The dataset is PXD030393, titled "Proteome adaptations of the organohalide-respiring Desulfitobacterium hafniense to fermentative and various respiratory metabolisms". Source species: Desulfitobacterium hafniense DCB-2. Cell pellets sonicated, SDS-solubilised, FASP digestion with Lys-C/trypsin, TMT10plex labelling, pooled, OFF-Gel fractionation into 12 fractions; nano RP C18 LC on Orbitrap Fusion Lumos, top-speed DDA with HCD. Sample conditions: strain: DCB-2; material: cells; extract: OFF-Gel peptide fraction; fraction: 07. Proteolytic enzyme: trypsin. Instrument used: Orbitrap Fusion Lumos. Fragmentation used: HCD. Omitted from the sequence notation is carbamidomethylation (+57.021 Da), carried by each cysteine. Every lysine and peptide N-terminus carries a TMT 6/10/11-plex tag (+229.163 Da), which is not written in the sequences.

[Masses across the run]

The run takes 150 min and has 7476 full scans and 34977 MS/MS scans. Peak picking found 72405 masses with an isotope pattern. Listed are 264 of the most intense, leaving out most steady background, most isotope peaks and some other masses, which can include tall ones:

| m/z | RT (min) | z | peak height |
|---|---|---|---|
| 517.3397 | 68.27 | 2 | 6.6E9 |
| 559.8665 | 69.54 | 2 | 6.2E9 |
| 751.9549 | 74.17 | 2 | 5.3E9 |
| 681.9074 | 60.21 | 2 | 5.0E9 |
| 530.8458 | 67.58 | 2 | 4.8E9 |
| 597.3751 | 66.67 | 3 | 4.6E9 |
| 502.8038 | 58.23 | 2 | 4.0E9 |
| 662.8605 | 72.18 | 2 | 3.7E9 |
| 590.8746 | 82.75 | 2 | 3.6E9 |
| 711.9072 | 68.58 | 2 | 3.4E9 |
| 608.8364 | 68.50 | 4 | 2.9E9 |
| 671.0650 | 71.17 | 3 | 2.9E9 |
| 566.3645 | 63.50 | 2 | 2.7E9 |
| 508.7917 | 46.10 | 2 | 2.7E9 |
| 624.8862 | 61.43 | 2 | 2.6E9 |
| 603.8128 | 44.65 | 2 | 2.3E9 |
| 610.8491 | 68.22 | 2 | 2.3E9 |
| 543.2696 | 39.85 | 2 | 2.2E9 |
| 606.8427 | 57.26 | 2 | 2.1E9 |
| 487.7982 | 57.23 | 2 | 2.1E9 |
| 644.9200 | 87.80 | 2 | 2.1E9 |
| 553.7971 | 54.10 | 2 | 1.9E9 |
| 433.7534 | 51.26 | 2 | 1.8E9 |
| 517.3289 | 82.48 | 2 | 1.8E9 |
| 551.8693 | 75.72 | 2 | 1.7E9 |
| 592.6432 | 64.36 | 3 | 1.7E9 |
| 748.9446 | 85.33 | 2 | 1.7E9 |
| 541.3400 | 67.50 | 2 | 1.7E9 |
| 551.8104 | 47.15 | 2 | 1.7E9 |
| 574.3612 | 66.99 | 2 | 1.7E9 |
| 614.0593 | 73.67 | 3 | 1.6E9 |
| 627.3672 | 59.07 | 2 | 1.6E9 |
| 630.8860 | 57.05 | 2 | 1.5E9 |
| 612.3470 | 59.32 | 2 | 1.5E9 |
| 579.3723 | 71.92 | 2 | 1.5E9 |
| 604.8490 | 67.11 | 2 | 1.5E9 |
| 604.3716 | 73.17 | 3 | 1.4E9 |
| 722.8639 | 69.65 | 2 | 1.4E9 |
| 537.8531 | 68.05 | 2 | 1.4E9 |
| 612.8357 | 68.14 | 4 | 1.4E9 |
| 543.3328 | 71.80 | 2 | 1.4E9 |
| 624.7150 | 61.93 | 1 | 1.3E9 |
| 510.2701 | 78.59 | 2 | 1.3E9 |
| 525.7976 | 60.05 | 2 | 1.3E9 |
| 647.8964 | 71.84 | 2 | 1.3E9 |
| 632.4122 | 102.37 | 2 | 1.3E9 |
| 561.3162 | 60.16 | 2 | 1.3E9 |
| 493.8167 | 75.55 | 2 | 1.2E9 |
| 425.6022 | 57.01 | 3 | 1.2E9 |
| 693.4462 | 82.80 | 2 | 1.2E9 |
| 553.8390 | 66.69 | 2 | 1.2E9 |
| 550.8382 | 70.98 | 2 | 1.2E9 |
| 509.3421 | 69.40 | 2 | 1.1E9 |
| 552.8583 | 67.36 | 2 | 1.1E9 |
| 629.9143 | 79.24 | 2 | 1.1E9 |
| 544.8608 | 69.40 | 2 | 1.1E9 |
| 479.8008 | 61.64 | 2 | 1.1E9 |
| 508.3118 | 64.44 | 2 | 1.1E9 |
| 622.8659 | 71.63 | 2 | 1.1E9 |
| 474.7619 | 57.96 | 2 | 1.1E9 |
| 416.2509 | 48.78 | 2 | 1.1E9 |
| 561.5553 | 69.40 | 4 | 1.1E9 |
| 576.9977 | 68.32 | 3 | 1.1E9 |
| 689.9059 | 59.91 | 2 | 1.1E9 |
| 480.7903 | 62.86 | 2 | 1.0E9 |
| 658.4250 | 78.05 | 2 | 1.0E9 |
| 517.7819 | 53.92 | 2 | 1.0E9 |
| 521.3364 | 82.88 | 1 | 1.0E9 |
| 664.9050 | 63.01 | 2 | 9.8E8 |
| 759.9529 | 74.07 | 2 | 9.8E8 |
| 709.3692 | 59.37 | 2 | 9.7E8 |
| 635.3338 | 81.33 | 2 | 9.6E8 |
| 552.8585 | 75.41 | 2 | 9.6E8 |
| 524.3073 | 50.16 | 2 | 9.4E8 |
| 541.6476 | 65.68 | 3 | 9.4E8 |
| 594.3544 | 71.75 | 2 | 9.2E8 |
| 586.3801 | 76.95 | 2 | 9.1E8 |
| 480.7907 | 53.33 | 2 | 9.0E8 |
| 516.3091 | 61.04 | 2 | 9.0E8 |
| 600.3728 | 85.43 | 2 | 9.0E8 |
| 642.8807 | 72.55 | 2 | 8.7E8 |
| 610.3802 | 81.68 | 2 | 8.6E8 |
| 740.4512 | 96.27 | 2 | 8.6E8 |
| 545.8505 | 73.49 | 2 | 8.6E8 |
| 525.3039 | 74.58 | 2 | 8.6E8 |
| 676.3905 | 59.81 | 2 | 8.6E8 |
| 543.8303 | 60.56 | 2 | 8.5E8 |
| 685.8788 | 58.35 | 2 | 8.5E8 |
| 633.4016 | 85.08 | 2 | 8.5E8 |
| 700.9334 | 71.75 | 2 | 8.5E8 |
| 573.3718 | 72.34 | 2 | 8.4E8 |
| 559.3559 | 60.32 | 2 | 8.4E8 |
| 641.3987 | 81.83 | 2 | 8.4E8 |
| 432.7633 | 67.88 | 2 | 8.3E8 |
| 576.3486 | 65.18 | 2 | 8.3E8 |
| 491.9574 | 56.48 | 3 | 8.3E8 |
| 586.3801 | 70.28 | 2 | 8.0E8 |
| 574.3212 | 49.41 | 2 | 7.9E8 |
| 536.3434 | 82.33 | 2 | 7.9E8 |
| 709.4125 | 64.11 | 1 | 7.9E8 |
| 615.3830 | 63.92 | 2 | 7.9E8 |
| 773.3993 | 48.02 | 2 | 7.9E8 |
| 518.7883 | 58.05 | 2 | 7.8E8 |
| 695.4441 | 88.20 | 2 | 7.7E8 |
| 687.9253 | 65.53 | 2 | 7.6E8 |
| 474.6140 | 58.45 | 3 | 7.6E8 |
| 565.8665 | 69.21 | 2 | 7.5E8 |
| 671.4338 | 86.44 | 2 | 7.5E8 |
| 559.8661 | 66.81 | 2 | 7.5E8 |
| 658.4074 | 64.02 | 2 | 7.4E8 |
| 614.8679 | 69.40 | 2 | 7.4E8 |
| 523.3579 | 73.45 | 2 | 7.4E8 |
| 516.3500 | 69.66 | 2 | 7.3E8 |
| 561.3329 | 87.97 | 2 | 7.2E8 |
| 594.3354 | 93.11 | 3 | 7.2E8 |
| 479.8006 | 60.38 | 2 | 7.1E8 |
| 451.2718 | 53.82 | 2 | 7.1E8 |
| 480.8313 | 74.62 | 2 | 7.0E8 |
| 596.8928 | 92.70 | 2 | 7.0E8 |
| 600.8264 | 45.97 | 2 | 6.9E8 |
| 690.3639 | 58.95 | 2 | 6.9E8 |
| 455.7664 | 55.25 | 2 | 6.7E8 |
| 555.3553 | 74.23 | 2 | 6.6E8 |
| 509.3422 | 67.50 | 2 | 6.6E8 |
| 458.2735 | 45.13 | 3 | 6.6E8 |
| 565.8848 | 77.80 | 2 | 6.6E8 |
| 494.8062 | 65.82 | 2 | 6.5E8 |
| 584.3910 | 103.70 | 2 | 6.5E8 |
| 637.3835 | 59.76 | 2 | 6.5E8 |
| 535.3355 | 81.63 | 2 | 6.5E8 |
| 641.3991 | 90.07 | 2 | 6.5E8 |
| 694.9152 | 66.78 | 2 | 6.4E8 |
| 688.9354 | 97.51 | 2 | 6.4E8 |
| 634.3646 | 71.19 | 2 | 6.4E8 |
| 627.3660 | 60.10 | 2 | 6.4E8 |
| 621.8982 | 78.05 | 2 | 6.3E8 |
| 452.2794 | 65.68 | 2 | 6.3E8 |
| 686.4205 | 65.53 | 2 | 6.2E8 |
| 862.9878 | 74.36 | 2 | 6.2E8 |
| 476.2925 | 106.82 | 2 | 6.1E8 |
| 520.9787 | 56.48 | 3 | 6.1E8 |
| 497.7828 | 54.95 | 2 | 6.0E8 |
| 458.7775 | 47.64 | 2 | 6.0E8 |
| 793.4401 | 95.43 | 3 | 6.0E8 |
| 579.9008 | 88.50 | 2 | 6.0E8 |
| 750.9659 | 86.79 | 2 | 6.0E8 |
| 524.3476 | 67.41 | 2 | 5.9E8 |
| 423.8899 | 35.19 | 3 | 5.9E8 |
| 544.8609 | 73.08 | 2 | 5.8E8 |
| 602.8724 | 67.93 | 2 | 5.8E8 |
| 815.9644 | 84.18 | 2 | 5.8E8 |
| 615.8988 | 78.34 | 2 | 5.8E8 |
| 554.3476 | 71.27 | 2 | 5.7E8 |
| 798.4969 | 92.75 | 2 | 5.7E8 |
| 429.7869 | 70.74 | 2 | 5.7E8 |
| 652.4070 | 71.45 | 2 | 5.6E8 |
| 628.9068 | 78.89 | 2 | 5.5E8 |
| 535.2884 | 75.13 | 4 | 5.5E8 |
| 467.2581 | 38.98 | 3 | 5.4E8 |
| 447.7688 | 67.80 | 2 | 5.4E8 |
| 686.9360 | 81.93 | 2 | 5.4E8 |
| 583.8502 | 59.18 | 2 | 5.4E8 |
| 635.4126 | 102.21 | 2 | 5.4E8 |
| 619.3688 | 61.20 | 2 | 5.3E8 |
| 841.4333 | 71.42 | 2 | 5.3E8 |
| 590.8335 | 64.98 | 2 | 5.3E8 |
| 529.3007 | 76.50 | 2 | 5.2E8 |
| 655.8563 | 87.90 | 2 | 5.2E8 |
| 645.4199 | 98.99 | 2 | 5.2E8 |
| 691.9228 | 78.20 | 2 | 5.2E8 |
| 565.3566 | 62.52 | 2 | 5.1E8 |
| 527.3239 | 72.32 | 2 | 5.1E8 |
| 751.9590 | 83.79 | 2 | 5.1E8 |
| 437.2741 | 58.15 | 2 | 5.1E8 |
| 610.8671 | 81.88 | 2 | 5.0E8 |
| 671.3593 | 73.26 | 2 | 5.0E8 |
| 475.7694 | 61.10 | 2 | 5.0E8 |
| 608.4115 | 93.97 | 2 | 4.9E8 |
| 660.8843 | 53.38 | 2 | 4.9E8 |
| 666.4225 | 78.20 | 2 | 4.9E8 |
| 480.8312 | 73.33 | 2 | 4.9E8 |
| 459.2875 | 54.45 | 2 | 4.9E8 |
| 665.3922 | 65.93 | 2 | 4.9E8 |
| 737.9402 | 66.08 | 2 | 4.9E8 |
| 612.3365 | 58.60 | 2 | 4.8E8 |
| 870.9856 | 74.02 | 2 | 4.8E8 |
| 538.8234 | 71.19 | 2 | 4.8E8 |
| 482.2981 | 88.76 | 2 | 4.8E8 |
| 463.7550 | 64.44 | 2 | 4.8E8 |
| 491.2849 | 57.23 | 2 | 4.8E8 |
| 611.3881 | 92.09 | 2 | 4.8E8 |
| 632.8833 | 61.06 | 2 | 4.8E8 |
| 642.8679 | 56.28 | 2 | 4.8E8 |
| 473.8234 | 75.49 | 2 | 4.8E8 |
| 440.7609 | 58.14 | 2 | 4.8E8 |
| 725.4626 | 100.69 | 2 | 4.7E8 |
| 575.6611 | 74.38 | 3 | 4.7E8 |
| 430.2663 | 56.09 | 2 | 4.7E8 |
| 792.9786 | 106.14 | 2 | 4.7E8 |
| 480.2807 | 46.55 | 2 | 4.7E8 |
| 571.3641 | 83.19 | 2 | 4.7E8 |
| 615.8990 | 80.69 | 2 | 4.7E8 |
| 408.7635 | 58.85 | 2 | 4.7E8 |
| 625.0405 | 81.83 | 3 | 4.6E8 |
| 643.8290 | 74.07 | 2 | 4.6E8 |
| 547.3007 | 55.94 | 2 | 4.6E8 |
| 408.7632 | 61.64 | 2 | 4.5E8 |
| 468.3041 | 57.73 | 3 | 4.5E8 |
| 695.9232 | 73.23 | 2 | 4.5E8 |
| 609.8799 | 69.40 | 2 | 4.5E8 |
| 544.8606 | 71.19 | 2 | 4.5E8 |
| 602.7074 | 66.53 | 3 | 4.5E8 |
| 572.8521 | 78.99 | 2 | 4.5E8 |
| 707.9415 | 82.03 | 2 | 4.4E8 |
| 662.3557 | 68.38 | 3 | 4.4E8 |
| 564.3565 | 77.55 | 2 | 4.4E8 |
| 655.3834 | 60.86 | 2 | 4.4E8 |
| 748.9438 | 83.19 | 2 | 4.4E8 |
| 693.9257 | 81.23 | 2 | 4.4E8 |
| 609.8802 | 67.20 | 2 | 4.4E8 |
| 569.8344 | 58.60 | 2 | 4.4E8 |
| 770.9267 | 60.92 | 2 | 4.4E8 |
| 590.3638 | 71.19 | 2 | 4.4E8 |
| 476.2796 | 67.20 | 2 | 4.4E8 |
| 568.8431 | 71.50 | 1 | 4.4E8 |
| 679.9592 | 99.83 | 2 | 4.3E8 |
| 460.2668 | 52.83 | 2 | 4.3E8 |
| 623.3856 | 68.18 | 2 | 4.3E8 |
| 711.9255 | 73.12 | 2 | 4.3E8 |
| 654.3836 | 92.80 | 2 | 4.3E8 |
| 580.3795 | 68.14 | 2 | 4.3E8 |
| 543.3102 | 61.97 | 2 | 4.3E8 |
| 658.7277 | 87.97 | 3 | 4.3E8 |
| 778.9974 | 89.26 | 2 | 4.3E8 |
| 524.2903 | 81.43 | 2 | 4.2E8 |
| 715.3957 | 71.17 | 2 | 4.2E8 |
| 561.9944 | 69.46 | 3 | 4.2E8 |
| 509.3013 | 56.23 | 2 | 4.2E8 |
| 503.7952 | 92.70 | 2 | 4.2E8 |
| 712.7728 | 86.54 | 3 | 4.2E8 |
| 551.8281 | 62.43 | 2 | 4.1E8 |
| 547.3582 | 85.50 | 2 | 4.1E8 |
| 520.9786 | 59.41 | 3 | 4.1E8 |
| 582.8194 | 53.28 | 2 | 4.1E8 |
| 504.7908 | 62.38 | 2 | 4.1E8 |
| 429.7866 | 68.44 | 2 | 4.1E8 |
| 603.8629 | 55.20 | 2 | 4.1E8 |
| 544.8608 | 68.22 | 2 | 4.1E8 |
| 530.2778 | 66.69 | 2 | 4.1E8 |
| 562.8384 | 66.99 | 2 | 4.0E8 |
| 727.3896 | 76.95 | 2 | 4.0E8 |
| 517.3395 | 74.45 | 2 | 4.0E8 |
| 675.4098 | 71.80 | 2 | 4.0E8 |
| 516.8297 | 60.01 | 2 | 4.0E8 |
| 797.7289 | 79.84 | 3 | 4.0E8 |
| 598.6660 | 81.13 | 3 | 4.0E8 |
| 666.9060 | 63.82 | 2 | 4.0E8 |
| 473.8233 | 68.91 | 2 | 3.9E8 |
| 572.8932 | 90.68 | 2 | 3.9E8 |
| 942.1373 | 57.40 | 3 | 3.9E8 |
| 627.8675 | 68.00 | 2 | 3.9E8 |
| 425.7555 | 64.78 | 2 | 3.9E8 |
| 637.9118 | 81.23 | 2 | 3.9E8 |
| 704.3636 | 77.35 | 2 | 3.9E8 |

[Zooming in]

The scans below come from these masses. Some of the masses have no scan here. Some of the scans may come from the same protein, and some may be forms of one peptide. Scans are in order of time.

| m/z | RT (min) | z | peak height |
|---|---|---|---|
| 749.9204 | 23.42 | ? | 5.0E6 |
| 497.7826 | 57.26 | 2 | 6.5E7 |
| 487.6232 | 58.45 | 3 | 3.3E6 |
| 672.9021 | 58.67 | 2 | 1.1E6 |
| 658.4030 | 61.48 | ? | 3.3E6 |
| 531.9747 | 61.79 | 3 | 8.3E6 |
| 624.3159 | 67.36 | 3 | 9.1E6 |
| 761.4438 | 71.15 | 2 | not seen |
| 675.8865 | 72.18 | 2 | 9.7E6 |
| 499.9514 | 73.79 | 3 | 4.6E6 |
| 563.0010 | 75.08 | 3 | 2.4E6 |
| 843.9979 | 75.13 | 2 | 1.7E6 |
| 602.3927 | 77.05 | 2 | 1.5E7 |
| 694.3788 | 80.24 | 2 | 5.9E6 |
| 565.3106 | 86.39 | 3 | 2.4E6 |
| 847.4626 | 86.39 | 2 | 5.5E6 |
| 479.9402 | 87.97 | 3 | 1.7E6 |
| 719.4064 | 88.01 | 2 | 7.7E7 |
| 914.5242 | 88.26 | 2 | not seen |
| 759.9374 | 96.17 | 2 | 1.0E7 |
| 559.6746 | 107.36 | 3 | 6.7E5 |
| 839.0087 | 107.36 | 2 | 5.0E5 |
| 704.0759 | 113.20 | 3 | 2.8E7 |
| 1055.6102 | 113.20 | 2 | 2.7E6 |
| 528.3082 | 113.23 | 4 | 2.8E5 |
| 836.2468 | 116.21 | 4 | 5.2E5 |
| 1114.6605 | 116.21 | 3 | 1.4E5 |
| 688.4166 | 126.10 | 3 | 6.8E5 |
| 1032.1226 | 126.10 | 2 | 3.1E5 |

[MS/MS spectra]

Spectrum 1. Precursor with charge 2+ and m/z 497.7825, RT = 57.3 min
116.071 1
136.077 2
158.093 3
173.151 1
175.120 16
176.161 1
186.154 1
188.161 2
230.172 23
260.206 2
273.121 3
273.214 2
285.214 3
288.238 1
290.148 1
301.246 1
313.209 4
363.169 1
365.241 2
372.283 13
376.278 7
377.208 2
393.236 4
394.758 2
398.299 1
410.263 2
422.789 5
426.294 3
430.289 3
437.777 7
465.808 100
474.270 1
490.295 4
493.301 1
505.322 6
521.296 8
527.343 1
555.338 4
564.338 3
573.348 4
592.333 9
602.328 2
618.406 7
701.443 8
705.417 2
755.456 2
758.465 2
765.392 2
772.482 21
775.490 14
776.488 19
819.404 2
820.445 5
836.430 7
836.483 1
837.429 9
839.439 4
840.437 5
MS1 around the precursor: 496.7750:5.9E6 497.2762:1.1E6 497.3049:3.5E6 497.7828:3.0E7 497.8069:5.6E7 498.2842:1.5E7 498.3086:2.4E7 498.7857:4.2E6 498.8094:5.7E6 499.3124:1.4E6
Proposed peptide: not identified

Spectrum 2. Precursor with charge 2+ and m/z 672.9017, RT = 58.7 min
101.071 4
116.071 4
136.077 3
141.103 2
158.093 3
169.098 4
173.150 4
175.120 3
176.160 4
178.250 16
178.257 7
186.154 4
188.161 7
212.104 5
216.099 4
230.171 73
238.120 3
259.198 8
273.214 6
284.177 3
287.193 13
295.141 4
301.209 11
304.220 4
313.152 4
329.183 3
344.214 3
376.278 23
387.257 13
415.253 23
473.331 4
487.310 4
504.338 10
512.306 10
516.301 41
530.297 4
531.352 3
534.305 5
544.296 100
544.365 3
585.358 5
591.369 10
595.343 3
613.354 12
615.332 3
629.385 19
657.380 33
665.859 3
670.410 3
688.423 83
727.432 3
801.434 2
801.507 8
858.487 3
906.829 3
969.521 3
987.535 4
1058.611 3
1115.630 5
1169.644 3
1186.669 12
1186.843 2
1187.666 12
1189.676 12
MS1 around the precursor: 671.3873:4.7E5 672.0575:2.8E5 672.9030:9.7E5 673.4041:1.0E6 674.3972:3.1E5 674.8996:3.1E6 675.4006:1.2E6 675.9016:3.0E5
Proposed peptide: GQEIPSQK [0.99]
Interpreted peaks: 101.071 imm(Q), 216.099 int(SQ), 230.171 whole tag, 259.198 a1, 287.193 b1, 295.141 int(PSQ-H2O), 313.152 int(PSQ), 376.278 y1, 387.257 a2, 415.253 b2, 487.310 y2-NH3, 504.338 y2, 516.301 a3, 544.296 b3, 591.369 y3, 629.385 a4, 657.380 b4, 670.410 y4-H2O, 688.423 y4, 801.507 y5, 969.521 b7, 1058.611 y7

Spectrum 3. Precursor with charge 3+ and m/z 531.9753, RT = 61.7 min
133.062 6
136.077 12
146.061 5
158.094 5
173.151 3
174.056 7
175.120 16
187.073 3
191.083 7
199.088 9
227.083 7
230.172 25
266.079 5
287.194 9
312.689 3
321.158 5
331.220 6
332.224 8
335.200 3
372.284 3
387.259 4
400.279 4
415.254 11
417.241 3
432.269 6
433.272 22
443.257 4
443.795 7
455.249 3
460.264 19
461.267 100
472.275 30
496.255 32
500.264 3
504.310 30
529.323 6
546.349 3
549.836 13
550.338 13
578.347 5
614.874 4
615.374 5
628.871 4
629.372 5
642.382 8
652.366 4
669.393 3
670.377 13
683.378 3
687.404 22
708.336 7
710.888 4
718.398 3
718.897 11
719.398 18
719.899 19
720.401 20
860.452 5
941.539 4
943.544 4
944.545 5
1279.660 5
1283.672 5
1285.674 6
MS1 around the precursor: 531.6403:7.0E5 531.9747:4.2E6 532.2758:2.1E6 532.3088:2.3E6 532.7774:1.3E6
Proposed peptide: GIQ[+0.9840]KPDGTYR [0.99]
Interpreted peaks: 136.077 imm(Y), 158.094 y1-NH3, 175.120 y1, 230.172 whole tag, 287.194 b1, 321.158 y2-NH3, 372.284 a2, 400.279 b2, 443.795 b4++, 496.255 y4, 529.323 b3, 549.836 b6++, 550.338 b6++ iso1, 578.347 b7++, 628.871 b8++, 629.372 b8++ iso1, 708.336 y6

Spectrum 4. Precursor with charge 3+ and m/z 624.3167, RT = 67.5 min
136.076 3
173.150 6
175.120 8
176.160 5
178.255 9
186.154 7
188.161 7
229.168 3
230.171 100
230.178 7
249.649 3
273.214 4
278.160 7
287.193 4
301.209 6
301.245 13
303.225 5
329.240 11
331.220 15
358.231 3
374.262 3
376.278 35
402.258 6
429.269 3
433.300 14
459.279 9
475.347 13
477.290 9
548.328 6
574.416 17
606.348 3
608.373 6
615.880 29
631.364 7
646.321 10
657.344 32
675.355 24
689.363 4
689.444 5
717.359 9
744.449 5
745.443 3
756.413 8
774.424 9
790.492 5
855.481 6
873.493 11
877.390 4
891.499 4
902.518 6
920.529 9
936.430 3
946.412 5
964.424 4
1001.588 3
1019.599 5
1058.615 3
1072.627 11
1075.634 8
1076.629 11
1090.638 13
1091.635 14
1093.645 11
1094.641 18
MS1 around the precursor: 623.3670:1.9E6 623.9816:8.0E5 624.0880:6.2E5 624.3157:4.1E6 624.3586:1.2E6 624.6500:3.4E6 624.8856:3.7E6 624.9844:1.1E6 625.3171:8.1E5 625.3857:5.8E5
Proposed peptide: AQCGACSVIM[+15.9949]DGK [0.99]
Interpreted peaks: 230.171 whole tag, 273.214 a1, 301.209 b1, 376.278 y1, 429.269 b2, 433.300 y2, 548.328 y3, 631.364 y4-CH4SO, 646.321 b4, 689.363 a5, 717.359 b5, 744.449 y5-CH4SO, 877.390 b6, 936.430 a7, 946.412 b7-H2O, 964.424 b7

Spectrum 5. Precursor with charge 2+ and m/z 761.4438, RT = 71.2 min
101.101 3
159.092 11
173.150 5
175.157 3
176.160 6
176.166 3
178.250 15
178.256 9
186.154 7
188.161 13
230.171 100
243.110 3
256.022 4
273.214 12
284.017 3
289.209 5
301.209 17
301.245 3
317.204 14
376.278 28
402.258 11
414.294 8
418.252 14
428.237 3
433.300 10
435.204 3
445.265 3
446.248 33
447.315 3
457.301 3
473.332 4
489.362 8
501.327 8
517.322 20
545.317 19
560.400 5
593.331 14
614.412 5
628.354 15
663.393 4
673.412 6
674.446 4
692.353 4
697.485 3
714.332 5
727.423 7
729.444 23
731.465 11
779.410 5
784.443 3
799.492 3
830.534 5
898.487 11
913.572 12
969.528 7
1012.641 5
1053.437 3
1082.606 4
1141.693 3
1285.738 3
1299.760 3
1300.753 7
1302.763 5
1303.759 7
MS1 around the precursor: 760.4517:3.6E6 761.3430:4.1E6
Proposed peptide: SQ[+0.9840]VM[+15.9949]VGNAIK [0.99]
Interpreted peaks: 230.171 whole tag, 243.110 int(GNA), 289.209 a1, 317.204 b1, 376.278 y1, 418.252 a2, 428.237 b2-H2O, 446.248 b2, 489.362 y2, 517.322 a3, 545.317 b3, 560.400 y3, 628.354 b4-CH4SO, 674.446 y4, 692.353 b4, 727.423 b5-CH4SO, 729.444 p-CH4SO++, 731.465 y5, 784.443 b6-CH4SO, 830.534 y6, 898.487 b7-CH4SO, 913.572 y7-CH4SO, 969.528 b8-CH4SO, 1012.641 y8-CH4SO, 1082.606 b9-CH4SO

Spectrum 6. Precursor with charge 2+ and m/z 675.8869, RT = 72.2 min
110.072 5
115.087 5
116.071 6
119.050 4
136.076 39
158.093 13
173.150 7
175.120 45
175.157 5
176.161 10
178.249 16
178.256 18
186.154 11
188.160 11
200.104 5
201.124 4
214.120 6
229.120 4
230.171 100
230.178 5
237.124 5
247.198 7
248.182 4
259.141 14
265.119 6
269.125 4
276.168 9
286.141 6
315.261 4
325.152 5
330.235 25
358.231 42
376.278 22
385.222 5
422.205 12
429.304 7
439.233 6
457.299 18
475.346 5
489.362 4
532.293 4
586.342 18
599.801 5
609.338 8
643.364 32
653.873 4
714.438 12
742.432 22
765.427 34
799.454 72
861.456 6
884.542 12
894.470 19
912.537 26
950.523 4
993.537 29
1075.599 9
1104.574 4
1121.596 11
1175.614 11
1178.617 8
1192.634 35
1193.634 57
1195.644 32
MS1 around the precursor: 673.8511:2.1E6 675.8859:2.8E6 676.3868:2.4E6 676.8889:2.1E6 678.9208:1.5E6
Proposed peptide: QVEGVGLYTR [0.99]
Interpreted peaks: 136.076 imm(Y), 158.093 y1-NH3, 175.120 y1, 201.124 int(VE-CO), 214.120 int(GVG), 229.120 int(VE), 230.171 whole tag, 237.124 int(YT-CO), 259.141 y2-NH3, 265.119 int(YT), 276.168 y2, 286.141 int(VEG), 330.235 a1, 358.231 b1, 422.205 y3-NH3, 429.304 a2, 439.233 y3, 457.299 b2, 586.342 b3, 609.338 y5, 643.364 b4, 714.438 a5, 742.432 b5, 765.427 y7, 799.454 b6, 884.542 a7, 894.470 y8, 912.537 b7, 993.537 y9, 1075.599 b8

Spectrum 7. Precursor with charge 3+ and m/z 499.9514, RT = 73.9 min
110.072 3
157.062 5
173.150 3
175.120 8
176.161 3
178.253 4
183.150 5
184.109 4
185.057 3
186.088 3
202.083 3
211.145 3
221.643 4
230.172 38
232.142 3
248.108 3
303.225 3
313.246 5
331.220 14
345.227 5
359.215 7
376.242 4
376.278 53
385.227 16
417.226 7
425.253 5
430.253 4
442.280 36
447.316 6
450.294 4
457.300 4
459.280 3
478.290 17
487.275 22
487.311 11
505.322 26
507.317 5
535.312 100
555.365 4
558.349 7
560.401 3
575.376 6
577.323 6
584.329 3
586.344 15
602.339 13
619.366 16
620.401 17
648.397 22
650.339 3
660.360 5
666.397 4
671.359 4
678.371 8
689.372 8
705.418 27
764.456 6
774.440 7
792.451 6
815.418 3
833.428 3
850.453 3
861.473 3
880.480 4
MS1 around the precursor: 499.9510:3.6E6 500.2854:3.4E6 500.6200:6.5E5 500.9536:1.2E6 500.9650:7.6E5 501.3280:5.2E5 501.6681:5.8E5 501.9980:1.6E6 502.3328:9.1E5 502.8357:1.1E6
Proposed peptide: TFGIGSSNEK [0.99]
Interpreted peaks: 202.083 int(SN), 230.172 whole tag, 303.225 a1, 331.220 b1, 376.278 y1, 450.294 a2, 478.290 b2, 487.311 y2-H2O, 505.322 y2, 507.317 a3, 535.312 b3, 602.339 y3-NH3, 619.366 y3, 620.401 a4, 648.397 b4, 689.372 y4-NH3, 705.418 b5, 764.456 a6, 774.440 b6-H2O, 792.451 b6, 833.428 y6-NH3, 850.453 y6, 861.473 b7-H2O

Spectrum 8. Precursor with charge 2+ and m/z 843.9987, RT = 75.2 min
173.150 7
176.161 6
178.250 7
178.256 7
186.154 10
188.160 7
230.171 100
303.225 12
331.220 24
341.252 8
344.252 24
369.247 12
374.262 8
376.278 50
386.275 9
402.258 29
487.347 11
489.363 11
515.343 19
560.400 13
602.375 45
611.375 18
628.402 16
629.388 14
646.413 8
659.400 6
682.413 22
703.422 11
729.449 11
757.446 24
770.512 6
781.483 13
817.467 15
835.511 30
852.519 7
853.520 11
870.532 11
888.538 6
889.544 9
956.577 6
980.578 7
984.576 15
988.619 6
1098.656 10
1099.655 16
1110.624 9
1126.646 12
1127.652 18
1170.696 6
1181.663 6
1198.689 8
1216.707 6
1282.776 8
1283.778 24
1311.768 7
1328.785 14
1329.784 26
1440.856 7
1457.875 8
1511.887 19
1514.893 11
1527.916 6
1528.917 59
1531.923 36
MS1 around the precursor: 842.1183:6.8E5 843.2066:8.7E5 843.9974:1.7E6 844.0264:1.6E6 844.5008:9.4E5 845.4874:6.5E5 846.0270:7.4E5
Proposed peptide: TALNQLNTPEK [0.99]
Interpreted peaks: 230.171 whole tag, 303.225 a1, 331.220 b1, 374.262 a2, 376.278 y1, 402.258 b2, 487.347 a3, 515.343 b3, 602.375 y3, 611.375 b4-H2O, 629.388 b4, 703.422 y4, 729.449 a5, 757.446 b5, 817.467 y5, 852.519 b6-H2O, 870.532 b6, 956.577 a7, 984.576 b7

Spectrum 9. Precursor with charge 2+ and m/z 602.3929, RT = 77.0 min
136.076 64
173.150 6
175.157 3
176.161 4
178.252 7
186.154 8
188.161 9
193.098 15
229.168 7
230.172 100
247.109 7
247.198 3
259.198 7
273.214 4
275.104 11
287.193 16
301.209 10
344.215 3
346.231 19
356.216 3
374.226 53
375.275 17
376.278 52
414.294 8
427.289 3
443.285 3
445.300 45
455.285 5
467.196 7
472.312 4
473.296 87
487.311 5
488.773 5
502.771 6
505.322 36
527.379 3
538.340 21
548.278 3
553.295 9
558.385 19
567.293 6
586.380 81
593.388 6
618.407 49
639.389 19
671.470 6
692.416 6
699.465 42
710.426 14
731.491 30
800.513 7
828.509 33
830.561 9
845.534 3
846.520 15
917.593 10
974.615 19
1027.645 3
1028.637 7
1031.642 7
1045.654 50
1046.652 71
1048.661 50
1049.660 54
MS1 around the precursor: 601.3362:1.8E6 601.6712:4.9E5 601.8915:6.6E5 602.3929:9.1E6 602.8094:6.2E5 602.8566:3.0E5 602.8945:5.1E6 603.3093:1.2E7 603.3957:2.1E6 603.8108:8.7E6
Proposed peptide: GSVILEK [0.99]
Interpreted peaks: 230.172 whole tag, 259.198 a1, 287.193 b1, 346.231 a2, 356.216 b2-H2O, 374.226 b2, 376.278 y1, 445.300 a3, 455.285 b3-H2O, 473.296 b3, 487.311 y2-H2O, 505.322 y2, 558.385 a4, 586.380 b4, 593.388 p-H2O++, 618.407 y3, 671.470 a5, 699.465 b5, 731.491 y4, 800.513 a6, 828.509 b6, 830.561 y5, 917.593 y6

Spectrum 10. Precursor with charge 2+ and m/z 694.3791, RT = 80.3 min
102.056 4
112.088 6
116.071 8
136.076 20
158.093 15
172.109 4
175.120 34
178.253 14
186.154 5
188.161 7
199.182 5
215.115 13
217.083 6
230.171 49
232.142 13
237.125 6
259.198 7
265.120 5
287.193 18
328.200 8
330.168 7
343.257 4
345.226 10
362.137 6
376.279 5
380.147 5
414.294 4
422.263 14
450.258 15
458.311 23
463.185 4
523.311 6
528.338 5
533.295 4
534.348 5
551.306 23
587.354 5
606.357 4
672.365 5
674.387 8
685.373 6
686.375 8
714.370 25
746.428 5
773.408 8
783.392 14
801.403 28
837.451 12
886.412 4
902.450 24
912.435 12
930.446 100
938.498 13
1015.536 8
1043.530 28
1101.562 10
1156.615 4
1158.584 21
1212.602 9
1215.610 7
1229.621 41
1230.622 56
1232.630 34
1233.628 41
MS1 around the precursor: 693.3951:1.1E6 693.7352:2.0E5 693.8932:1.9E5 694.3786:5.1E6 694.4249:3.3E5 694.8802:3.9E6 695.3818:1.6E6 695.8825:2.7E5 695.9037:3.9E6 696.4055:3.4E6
Proposed peptide: GYTYSEIIGR [0.99]
Interpreted peaks: 102.056 imm(E), 112.088 imm(R-NH3), 136.076 imm(Y), 158.093 y1-NH3, 175.120 y1, 215.115 y2-NH3, 217.083 int(SE), 230.171 whole tag, 232.142 y2, 237.125 int(YT-CO), 259.198 a1, 265.120 int(YT), 287.193 b1, 328.200 y3-NH3, 330.168 int(SEI), 345.226 y3, 362.137 int(YSE-H2O), 380.147 int(YSE), 422.263 a2, 450.258 b2, 458.311 y4, 523.311 a3, 533.295 b3-H2O, 551.306 b3, 587.354 y5, 674.387 y6, 685.373 p-H2O++, 686.375 a4, 714.370 b4, 773.408 a5, 783.392 b5-H2O, 801.403 b5, 837.451 y7, 902.450 a6, 912.435 b6-H2O, 930.446 b6, 938.498 y8, 1015.536 a7, 1043.530 b7, 1101.562 y9, 1156.615 b8

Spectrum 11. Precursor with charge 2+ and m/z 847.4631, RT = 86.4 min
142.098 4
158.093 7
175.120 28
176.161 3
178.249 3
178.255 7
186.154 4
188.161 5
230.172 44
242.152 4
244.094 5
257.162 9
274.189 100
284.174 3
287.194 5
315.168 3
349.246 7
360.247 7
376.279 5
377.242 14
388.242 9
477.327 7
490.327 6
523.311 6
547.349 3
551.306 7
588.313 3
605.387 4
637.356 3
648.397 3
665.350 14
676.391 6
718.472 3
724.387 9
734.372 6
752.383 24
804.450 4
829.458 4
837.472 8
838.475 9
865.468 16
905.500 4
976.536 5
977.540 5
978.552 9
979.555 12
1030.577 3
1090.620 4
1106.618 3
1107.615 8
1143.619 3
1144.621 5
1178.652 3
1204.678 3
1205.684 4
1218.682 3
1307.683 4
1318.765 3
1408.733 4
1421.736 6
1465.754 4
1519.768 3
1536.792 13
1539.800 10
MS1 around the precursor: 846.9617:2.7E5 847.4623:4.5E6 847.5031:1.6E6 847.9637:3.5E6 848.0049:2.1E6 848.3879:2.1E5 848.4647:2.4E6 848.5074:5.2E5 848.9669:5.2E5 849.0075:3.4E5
Proposed peptide: GTYNSIIQAAGDVR [0.99]
Interpreted peaks: 158.093 y1-NH3, 175.120 y1, 230.172 whole tag, 242.152 int(IQ), 244.094 int(AGD), 257.162 y2-NH3, 274.189 y2, 287.194 b1, 315.168 int(NSI), 360.247 a2, 388.242 b2, 523.311 a3, 551.306 b3, 588.313 y6, 637.356 a4, 665.350 b4, 724.387 a5, 734.372 b5-H2O, 752.383 b5, 829.458 y8, 837.472 a6, 865.468 b6, 978.552 b7, 1106.618 b8, 1143.619 y11

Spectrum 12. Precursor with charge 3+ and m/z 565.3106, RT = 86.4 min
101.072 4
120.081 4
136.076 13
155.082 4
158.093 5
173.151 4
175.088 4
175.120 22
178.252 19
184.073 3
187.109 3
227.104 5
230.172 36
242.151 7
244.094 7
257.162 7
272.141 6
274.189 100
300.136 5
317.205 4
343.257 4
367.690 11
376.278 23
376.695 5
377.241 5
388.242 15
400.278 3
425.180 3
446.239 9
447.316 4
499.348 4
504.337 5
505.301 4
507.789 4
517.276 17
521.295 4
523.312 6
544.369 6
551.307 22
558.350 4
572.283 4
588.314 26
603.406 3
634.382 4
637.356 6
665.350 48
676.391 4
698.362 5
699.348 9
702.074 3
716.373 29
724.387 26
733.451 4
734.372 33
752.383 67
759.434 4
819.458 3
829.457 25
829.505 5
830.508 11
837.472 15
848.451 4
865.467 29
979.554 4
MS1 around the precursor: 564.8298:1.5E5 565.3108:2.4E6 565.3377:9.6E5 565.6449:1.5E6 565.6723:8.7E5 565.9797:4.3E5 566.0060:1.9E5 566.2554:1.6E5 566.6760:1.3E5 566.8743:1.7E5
Same neutral mass as scan 11, in a different charge state and at about the same time. The peaks in common include scan 11's b3, b4, b5, b6, y1, y2, y6 and y8.
Proposed peptide: GTYNSIIQAAGDVR [0.99]
Interpreted peaks: 101.072 imm(Q), 136.076 imm(Y), 158.093 y1-NH3, 175.120 y1, 230.172 whole tag, 242.151 int(IQ), 244.094 int(AGD), 257.162 y2-NH3, 274.189 y2, 388.242 b2, 446.239 y4, 517.276 y5, 523.312 a3, 551.307 b3, 588.314 y6, 637.356 a4, 665.350 b4, 698.362 y7-H2O, 699.348 y7-NH3, 716.373 y7, 724.387 a5, 734.372 b5-H2O, 752.383 b5, 829.457 y8, 837.472 a6, 865.467 b6

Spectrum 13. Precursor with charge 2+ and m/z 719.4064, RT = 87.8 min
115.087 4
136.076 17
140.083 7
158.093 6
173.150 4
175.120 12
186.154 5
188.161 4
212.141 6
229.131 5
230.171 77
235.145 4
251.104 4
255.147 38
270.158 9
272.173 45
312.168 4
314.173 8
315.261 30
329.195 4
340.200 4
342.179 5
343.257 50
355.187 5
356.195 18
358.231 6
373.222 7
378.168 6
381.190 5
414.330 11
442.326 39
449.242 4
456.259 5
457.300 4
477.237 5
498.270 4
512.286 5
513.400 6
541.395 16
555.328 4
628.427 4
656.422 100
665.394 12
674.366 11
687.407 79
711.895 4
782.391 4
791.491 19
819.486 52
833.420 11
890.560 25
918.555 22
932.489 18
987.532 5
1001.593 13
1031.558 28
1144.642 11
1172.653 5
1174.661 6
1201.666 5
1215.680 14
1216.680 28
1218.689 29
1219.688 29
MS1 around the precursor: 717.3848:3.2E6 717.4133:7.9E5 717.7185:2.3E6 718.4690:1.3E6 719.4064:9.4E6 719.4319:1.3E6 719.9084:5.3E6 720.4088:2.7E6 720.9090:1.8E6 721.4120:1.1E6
Proposed peptide: LVVDYVM[+15.9949]TPR [0.99]
Interpreted peaks: 136.076 imm(Y), 158.093 y1-NH3, 175.120 y1, 230.171 whole tag, 255.147 y2-NH3, 272.173 y2, 314.173 int(VVD), 315.261 a1, 343.257 b1, 356.195 y3-NH3, 373.222 y3, 378.168 int(VDY), 414.330 a2, 442.326 b2, 456.259 y4-CH4SO, 477.237 int(VVDY), 513.400 a3, 541.395 b3, 555.328 y5-CH4SO, 628.427 a4, 656.422 b4, 687.407 p-CH4SO++, 782.391 y6, 791.491 a5, 819.486 b5, 833.420 y7-CH4SO, 890.560 a6, 918.555 b6, 932.489 y8-CH4SO, 1001.593 b7-CH4SO, 1031.558 y9-CH4SO

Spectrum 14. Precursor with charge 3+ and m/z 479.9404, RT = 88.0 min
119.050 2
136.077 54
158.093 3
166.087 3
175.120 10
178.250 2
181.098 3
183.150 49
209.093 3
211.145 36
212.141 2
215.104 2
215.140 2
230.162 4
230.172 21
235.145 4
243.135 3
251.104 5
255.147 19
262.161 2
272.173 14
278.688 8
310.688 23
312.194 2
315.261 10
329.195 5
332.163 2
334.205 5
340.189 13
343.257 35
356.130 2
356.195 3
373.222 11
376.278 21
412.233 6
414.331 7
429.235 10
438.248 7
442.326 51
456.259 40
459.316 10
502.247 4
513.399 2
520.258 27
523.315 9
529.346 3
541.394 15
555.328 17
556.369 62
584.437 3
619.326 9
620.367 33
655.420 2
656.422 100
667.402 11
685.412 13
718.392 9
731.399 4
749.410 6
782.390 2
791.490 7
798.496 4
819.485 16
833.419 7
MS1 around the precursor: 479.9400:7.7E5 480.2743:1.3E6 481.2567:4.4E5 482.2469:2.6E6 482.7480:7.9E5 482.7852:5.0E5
The same neutral mass as scan 13, at another charge and at about the same time. Recurring here: that scan's b2, b3, b4, b5, y1, y2, y3 and y6.
Proposed peptide: LVVDYVM[+15.9949]TPR [0.99]
Interpreted peaks: 136.077 imm(Y), 158.093 y1-NH3, 175.120 y1, 215.104 int(VD), 230.172 whole tag, 255.147 y2-NH3, 272.173 y2, 315.261 a1, 343.257 b1, 356.195 y3-NH3, 373.222 y3, 414.331 a2, 442.326 b2, 456.259 y4-CH4SO, 502.247 y4-H2O, 513.399 a3, 520.258 y4, 541.394 b3, 555.328 y5-CH4SO, 619.326 y5, 656.422 b4, 718.392 y6-CH4SO, 782.390 y6, 791.490 a5, 819.485 b5, 833.419 y7-CH4SO

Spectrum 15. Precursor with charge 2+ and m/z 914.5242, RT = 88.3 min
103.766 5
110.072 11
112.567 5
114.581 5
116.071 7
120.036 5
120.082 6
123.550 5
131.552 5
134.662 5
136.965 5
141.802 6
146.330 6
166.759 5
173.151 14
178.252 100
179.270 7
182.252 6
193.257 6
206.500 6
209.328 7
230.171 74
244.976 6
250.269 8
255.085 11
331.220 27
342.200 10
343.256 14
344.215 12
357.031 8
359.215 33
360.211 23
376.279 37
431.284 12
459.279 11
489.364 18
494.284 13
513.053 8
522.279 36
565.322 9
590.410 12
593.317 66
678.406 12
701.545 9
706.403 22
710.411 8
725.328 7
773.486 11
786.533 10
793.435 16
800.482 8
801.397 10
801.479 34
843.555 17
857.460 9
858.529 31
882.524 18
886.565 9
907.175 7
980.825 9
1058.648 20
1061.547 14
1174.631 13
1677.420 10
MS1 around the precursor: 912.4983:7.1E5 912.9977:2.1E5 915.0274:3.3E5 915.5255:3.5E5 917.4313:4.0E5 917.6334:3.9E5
Proposed peptide: EYAISQGM[+15.9949]ITLK [0.99]
Interpreted peaks: 230.171 whole tag, 331.220 a1, 359.215 b1, 376.279 y1, 489.364 y2, 494.284 a2, 522.279 b2, 565.322 a3, 590.410 y3, 593.317 b3, 678.406 a4, 706.403 b4, 786.533 y5-CH4SO, 793.435 b5, 843.555 y6-CH4SO, 882.524 p-CH4SO++, 1058.648 y8-CH4SO, 1061.547 b8-CH4SO, 1174.631 b9-CH4SO

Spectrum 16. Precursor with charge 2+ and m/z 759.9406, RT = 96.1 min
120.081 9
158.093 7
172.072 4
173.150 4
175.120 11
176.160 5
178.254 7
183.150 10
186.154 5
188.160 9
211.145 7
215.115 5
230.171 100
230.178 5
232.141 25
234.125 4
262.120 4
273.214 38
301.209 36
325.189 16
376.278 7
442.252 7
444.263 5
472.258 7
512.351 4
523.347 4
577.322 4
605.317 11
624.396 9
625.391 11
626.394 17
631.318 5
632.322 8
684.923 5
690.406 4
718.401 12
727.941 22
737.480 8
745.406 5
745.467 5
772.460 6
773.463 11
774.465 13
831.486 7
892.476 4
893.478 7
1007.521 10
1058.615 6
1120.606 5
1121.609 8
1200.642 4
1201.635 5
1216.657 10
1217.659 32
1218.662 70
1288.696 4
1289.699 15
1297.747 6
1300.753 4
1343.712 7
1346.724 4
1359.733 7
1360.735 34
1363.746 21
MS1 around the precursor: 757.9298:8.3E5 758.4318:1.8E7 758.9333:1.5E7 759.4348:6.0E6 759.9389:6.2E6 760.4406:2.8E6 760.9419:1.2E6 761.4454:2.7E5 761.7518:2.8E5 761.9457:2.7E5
Proposed peptide: M[+15.9949]EYIITFK [0.90]
Interpreted peaks: 120.081 imm(F), 230.171 whole tag, 376.278 y1, 442.252 b2-CH4SO, 523.347 y2, 605.317 b3-CH4SO, 624.396 y3, 718.401 b4-CH4SO, 727.941 p-CH4SO++, 737.480 y4, 831.486 b5-CH4SO

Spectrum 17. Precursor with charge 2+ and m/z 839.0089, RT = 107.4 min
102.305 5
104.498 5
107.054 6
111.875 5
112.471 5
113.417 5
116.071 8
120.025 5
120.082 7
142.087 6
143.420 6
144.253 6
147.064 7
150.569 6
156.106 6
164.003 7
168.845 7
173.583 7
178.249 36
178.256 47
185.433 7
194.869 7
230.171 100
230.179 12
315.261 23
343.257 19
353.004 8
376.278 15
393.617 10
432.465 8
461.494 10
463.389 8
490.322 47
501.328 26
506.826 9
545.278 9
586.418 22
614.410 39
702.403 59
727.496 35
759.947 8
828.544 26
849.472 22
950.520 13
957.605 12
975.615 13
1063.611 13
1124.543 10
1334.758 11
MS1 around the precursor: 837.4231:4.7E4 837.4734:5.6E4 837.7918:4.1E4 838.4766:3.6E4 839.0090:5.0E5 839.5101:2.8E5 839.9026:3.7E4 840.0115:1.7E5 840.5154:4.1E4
Proposed peptide: ITGLITFPN[+0.9840]NK [0.98]
Interpreted peaks: 120.082 imm(F), 230.171 whole tag, 315.261 a1, 343.257 b1, 376.278 y1, 490.322 y2, 501.328 b3, 586.418 a4, 614.410 b4, 702.403 y4, 727.496 b5, 828.544 b6, 849.472 y5, 950.520 y6, 957.605 b7-H2O, 975.615 b7, 1063.611 y7, 1334.758 y10

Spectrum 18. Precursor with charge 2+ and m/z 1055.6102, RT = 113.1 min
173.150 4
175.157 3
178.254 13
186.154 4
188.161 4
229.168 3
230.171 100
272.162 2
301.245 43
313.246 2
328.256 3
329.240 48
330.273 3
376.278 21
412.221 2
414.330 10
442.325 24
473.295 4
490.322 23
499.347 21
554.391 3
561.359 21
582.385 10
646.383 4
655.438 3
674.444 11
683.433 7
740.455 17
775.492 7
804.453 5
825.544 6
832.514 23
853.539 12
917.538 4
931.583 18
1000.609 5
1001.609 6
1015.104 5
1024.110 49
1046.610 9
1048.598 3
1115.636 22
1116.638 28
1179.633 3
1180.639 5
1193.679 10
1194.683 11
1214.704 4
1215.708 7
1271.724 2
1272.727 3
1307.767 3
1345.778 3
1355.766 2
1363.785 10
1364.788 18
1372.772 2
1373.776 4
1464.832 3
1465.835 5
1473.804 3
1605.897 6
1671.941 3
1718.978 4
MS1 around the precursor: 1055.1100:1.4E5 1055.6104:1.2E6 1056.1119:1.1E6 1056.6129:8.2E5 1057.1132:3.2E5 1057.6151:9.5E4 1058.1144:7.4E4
Proposed peptide: VLGM[+15.9949]TGIFDVGTLANK [0.99]
Interpreted peaks: 230.171 whole tag, 272.162 int(TGI), 301.245 a1, 329.240 b1, 376.278 y1, 414.330 a2, 442.325 b2, 473.295 y2-NH3, 490.322 y2, 499.347 b3, 561.359 y3, 582.385 b4-CH4SO, 646.383 b4, 674.444 y4, 683.433 b5-CH4SO, 740.455 b6-CH4SO, 775.492 y5, 804.453 b6, 832.514 y6, 853.539 b7-CH4SO, 917.538 b7, 931.583 y7, 1000.609 b8-CH4SO, 1046.610 y8, 1115.636 b9-CH4SO, 1116.638 b9-CH4SO iso1, 1179.633 b9, 1193.679 y9, 1194.683 y9 iso1, 1214.704 b10-CH4SO, 1271.724 b11-CH4SO, 1272.727 b11-CH4SO iso1, 1345.778 y11-H2O, 1363.785 y11, 1372.772 b12-CH4SO, 1464.832 y12

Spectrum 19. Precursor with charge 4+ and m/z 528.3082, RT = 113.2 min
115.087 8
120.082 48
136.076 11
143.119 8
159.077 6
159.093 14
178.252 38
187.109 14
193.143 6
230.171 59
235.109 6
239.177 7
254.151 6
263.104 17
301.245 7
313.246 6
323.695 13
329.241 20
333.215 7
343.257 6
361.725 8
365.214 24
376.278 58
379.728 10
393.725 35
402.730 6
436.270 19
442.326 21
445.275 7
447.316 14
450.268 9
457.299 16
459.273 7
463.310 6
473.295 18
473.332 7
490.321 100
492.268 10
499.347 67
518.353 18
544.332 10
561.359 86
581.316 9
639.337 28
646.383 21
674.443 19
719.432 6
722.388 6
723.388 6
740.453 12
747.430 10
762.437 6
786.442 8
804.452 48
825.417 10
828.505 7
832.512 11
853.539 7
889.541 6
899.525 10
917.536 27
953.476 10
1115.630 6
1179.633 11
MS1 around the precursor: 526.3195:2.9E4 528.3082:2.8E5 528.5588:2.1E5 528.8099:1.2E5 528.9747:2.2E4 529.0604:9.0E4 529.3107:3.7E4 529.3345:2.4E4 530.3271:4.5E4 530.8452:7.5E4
Same neutral mass as scan 18, at another charge and at about the same time. The peaks in common include that scan's b6, b7, b9, y1, y2, y3, y4 and y6.
Proposed peptide: VLGM[+15.9949]TGIFDVGTLANK [0.99]
Interpreted peaks: 120.082 imm(F), 159.077 int(TG), 230.171 whole tag, 235.109 int(FD-CO), 263.104 int(FD), 301.245 a1, 329.241 b1, 376.278 y1, 442.326 b2, 473.295 y2-NH3, 490.321 y2, 499.347 b3, 544.332 y3-NH3, 561.359 y3, 646.383 b4, 674.443 y4, 719.432 a5, 740.453 b6-CH4SO, 747.430 b5, 786.442 b6-H2O, 804.452 b6, 832.512 y6, 853.539 b7-CH4SO, 889.541 a7, 899.525 b7-H2O, 917.536 b7, 1115.630 b9-CH4SO, 1179.633 b9

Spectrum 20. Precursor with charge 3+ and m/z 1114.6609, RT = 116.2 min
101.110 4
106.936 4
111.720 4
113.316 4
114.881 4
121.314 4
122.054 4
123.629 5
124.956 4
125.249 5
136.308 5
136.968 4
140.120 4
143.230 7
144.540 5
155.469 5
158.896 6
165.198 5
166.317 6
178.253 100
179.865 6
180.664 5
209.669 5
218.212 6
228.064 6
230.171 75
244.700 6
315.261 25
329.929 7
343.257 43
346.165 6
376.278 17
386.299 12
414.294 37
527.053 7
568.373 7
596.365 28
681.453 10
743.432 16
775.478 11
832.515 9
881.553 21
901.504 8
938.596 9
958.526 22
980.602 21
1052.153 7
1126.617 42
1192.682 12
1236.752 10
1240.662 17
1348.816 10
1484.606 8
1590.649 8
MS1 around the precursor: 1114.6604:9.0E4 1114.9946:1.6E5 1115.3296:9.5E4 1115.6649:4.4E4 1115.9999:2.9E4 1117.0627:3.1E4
Proposed peptide: IAPGLGLEPDKLVLVQNPAGGTFGYK [0.99]
Interpreted peaks: 230.171 whole tag, 315.261 a1, 343.257 b1, 376.278 y1, 386.299 a2, 414.294 b2, 568.373 b4, 596.365 y3, 681.453 b5, 743.432 y4, 775.478 b11++, 881.553 b13++, 901.504 y6, 958.526 y7, 980.602 b8, 1126.617 y9, 1192.682 b10, 1240.662 y10

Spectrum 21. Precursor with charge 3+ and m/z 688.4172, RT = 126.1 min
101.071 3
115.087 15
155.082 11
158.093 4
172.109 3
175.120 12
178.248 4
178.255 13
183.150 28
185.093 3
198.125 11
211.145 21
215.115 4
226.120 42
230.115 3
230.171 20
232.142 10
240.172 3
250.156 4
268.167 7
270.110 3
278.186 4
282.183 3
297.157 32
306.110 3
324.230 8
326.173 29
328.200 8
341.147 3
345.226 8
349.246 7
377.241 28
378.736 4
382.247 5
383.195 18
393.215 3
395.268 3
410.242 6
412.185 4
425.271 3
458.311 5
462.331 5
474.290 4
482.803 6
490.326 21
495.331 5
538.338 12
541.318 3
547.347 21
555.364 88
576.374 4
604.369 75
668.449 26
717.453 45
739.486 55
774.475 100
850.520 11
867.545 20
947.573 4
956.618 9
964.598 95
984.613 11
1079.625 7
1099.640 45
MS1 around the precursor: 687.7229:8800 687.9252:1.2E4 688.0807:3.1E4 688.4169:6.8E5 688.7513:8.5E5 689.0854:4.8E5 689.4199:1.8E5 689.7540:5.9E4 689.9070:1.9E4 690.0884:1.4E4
Proposed peptide: FLGGLGPLDPQALPLLGR [0.99]
Interpreted peaks: 101.071 imm(Q), 155.082 int(GP), 158.093 y1-NH3, 175.120 y1, 183.150 int(PL-CO), 198.125 int(PQ-CO), 211.145 int(PL), 215.115 y2-NH3, 226.120 int(PQ), 230.171 whole tag, 232.142 y2, 268.167 int(LGP), 278.186 y5++, 282.183 int(ALP), 297.157 int(PQA), 324.230 int(LPL), 326.173 int(PLD), 328.200 y3-NH3, 341.147 int(DPQ), 345.226 y3, 349.246 a1, 377.241 b1, 383.195 int(GPLD), 395.268 int(ALPL), 410.242 int(PQAL), 412.185 int(DPQA), 458.311 y4, 462.331 a2, 474.290 y9-NH3++, 482.803 y9++, 490.326 b2, 538.338 y5-NH3, 547.347 b3, 555.364 y5, 576.374 a4, 604.369 b4, 668.449 y6, 717.453 b5, 739.486 y7, 774.475 b6, 850.520 y8-NH3, 867.545 y8, 947.573 y9-NH3, 956.618 a8, 964.598 y9, 984.613 b8, 1079.625 y10, 1099.640 b9

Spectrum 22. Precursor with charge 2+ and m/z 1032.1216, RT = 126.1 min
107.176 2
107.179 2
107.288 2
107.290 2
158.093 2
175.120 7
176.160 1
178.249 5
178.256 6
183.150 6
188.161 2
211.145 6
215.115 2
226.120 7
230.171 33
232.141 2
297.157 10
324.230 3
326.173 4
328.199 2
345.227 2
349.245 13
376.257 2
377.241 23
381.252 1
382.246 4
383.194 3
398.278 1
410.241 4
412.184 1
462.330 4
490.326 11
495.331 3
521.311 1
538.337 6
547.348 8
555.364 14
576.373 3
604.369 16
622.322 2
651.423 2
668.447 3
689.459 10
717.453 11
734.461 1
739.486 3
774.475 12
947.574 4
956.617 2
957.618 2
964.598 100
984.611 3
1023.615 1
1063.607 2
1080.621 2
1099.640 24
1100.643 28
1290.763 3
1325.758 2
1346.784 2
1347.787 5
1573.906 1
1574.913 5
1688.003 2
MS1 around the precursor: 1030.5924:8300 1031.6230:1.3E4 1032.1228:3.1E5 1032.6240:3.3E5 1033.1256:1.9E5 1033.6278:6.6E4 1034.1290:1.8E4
Same neutral mass as scan 21, in a different charge state and at about the same time. Shared peaks include that scan's b9, y1, y2, y3, y5, y6, y7 and y9.
Proposed peptide: FLGGLGPLDPQALPLLGR [0.99]
Interpreted peaks: 158.093 y1-NH3, 175.120 y1, 183.150 int(PL-CO), 211.145 int(PL), 215.115 y2-NH3, 226.120 int(PQ), 230.171 whole tag, 232.141 y2, 297.157 int(PQA), 324.230 int(LPL), 326.173 int(PLD), 328.199 y3-NH3, 345.227 y3, 349.245 a1, 377.241 b1, 381.252 int(LGPL), 383.194 int(GPLD), 410.241 int(PQAL), 412.184 int(DPQA), 462.330 a2, 490.326 b2, 538.337 y5-NH3, 547.348 b3, 555.364 y5, 576.373 a4, 604.369 b4, 622.322 int(PLDPQA), 651.423 y6-NH3, 668.447 y6, 689.459 a5, 717.453 b5, 739.486 y7, 774.475 b6, 947.574 y9-NH3, 956.617 a8, 957.618 a8 iso1, 964.598 y9, 984.611 b8, 1023.615 p-NH3++, 1099.640 b9, 1100.643 b9 iso1, 1346.784 y13, 1573.906 y16

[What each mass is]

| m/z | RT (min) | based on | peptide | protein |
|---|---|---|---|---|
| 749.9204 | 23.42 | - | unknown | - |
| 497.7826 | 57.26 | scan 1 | unknown | - |
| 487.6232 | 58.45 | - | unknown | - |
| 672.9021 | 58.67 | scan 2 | GQEIPSQK | Flagellar Assembly Protein A N-terminal region domain-containing protein (B8FTL6) |
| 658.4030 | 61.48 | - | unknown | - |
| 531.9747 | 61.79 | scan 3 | GIQ[+0.9840]KPDGTYR | Aldehyde oxidase and xanthine dehydrogenase molybdopterin binding (B8G1B6) |
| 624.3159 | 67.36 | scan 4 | AQCGACSVIM[+15.9949]DGK | Aldehyde oxidase and xanthine dehydrogenase molybdopterin binding (B8G1B6) |
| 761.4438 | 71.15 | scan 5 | SQ[+0.9840]VM[+15.9949]VGNAIK | Aldehyde oxidase and xanthine dehydrogenase molybdopterin binding (B8G1B6) |
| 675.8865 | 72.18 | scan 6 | QVEGVGLYTR | Putative Se/S carrier protein-like domain-containing protein (B8FSD6) |
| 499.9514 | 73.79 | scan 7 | TFGIGSSNEK | ABC transporter related (B8FWQ4) |
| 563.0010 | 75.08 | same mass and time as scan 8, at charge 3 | TALNQLNTPEK | Type II secretion system protein E (B8FQB2) |
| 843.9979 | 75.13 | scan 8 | TALNQLNTPEK | Type II secretion system protein E (B8FQB2) |
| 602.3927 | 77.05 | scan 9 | GSVILEK | Type II secretion system protein E (B8FQB2) |
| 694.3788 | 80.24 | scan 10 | GYTYSEIIGR | Putative Se/S carrier protein-like domain-containing protein (B8FSD6) |
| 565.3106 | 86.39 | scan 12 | GTYNSIIQAAGDVR | Flagellar Assembly Protein A N-terminal region domain-containing protein (B8FTL6) |
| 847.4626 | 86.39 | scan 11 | GTYNSIIQAAGDVR | Flagellar Assembly Protein A N-terminal region domain-containing protein (B8FTL6) |
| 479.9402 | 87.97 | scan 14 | LVVDYVM[+15.9949]TPR | Aldehyde oxidase and xanthine dehydrogenase molybdopterin binding (B8G1B6) |
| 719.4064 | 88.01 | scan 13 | LVVDYVM[+15.9949]TPR | Aldehyde oxidase and xanthine dehydrogenase molybdopterin binding (B8G1B6) |
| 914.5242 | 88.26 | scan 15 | EYAISQGM[+15.9949]ITLK | Type II secretion system protein E (B8FQB2) |
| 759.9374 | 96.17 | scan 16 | M[+15.9949]EYIITFK | Putative Se/S carrier protein-like domain-containing protein (B8FSD6) |
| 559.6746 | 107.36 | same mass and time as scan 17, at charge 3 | ITGLITFPN[+0.9840]NK | Aldehyde oxidase and xanthine dehydrogenase molybdopterin binding (B8G1B6) |
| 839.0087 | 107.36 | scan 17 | ITGLITFPN[+0.9840]NK | Aldehyde oxidase and xanthine dehydrogenase molybdopterin binding (B8G1B6) |
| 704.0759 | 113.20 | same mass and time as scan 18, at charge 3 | VLGM[+15.9949]TGIFDVGTLANK | Aldehyde oxidase and xanthine dehydrogenase molybdopterin binding (B8G1B6) |
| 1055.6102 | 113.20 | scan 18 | VLGM[+15.9949]TGIFDVGTLANK | Aldehyde oxidase and xanthine dehydrogenase molybdopterin binding (B8G1B6) |
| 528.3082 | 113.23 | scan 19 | VLGM[+15.9949]TGIFDVGTLANK | Aldehyde oxidase and xanthine dehydrogenase molybdopterin binding (B8G1B6) |
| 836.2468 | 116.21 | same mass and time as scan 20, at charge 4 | IAPGLGLEPDKLVLVQNPAGGTFGYK | Aldehyde oxidase and xanthine dehydrogenase molybdopterin binding (B8G1B6) |
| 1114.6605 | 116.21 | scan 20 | IAPGLGLEPDKLVLVQNPAGGTFGYK | Aldehyde oxidase and xanthine dehydrogenase molybdopterin binding (B8G1B6) |
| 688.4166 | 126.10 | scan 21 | FLGGLGPLDPQALPLLGR | Flagellar Assembly Protein A N-terminal region domain-containing protein (B8FTL6) |
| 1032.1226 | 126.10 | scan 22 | FLGGLGPLDPQALPLLGR | Flagellar Assembly Protein A N-terminal region domain-containing protein (B8FTL6) |

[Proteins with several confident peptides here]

- Scans 2, 11, 12, 21 and 22: 3 peptides of Flagellar Assembly Protein A N-terminal region domain-containing protein (Dhaf_4099, B8FTL6). These scans cover residues 236-243, 443-460 and 503-516 of its 598 residues.
- Scans 3, 4, 5, 13, 14, 17, 18, 19 and 20: 7 peptides of Aldehyde oxidase and xanthine dehydrogenase molybdopterin binding (Dhaf_3146, B8G1B6). These scans cover residues 43-55, 251-261, 400-425, 700-709, 718-727, 787-802 and 849-858 of its 910 residues.
- Scans 6, 10 and 16: 3 peptides of Putative Se/S carrier protein-like domain-containing protein (Dhaf_3909, B8FSD6). These scans cover residues 1-8, 62-71 and 77-86 of its 86 residues.
- Scans 8, 9 and 15: 3 peptides of Type II secretion system protein E (Dhaf_3555, B8FQB2). These scans cover residues 298-304, 344-354 and 537-548 of its 573 residues.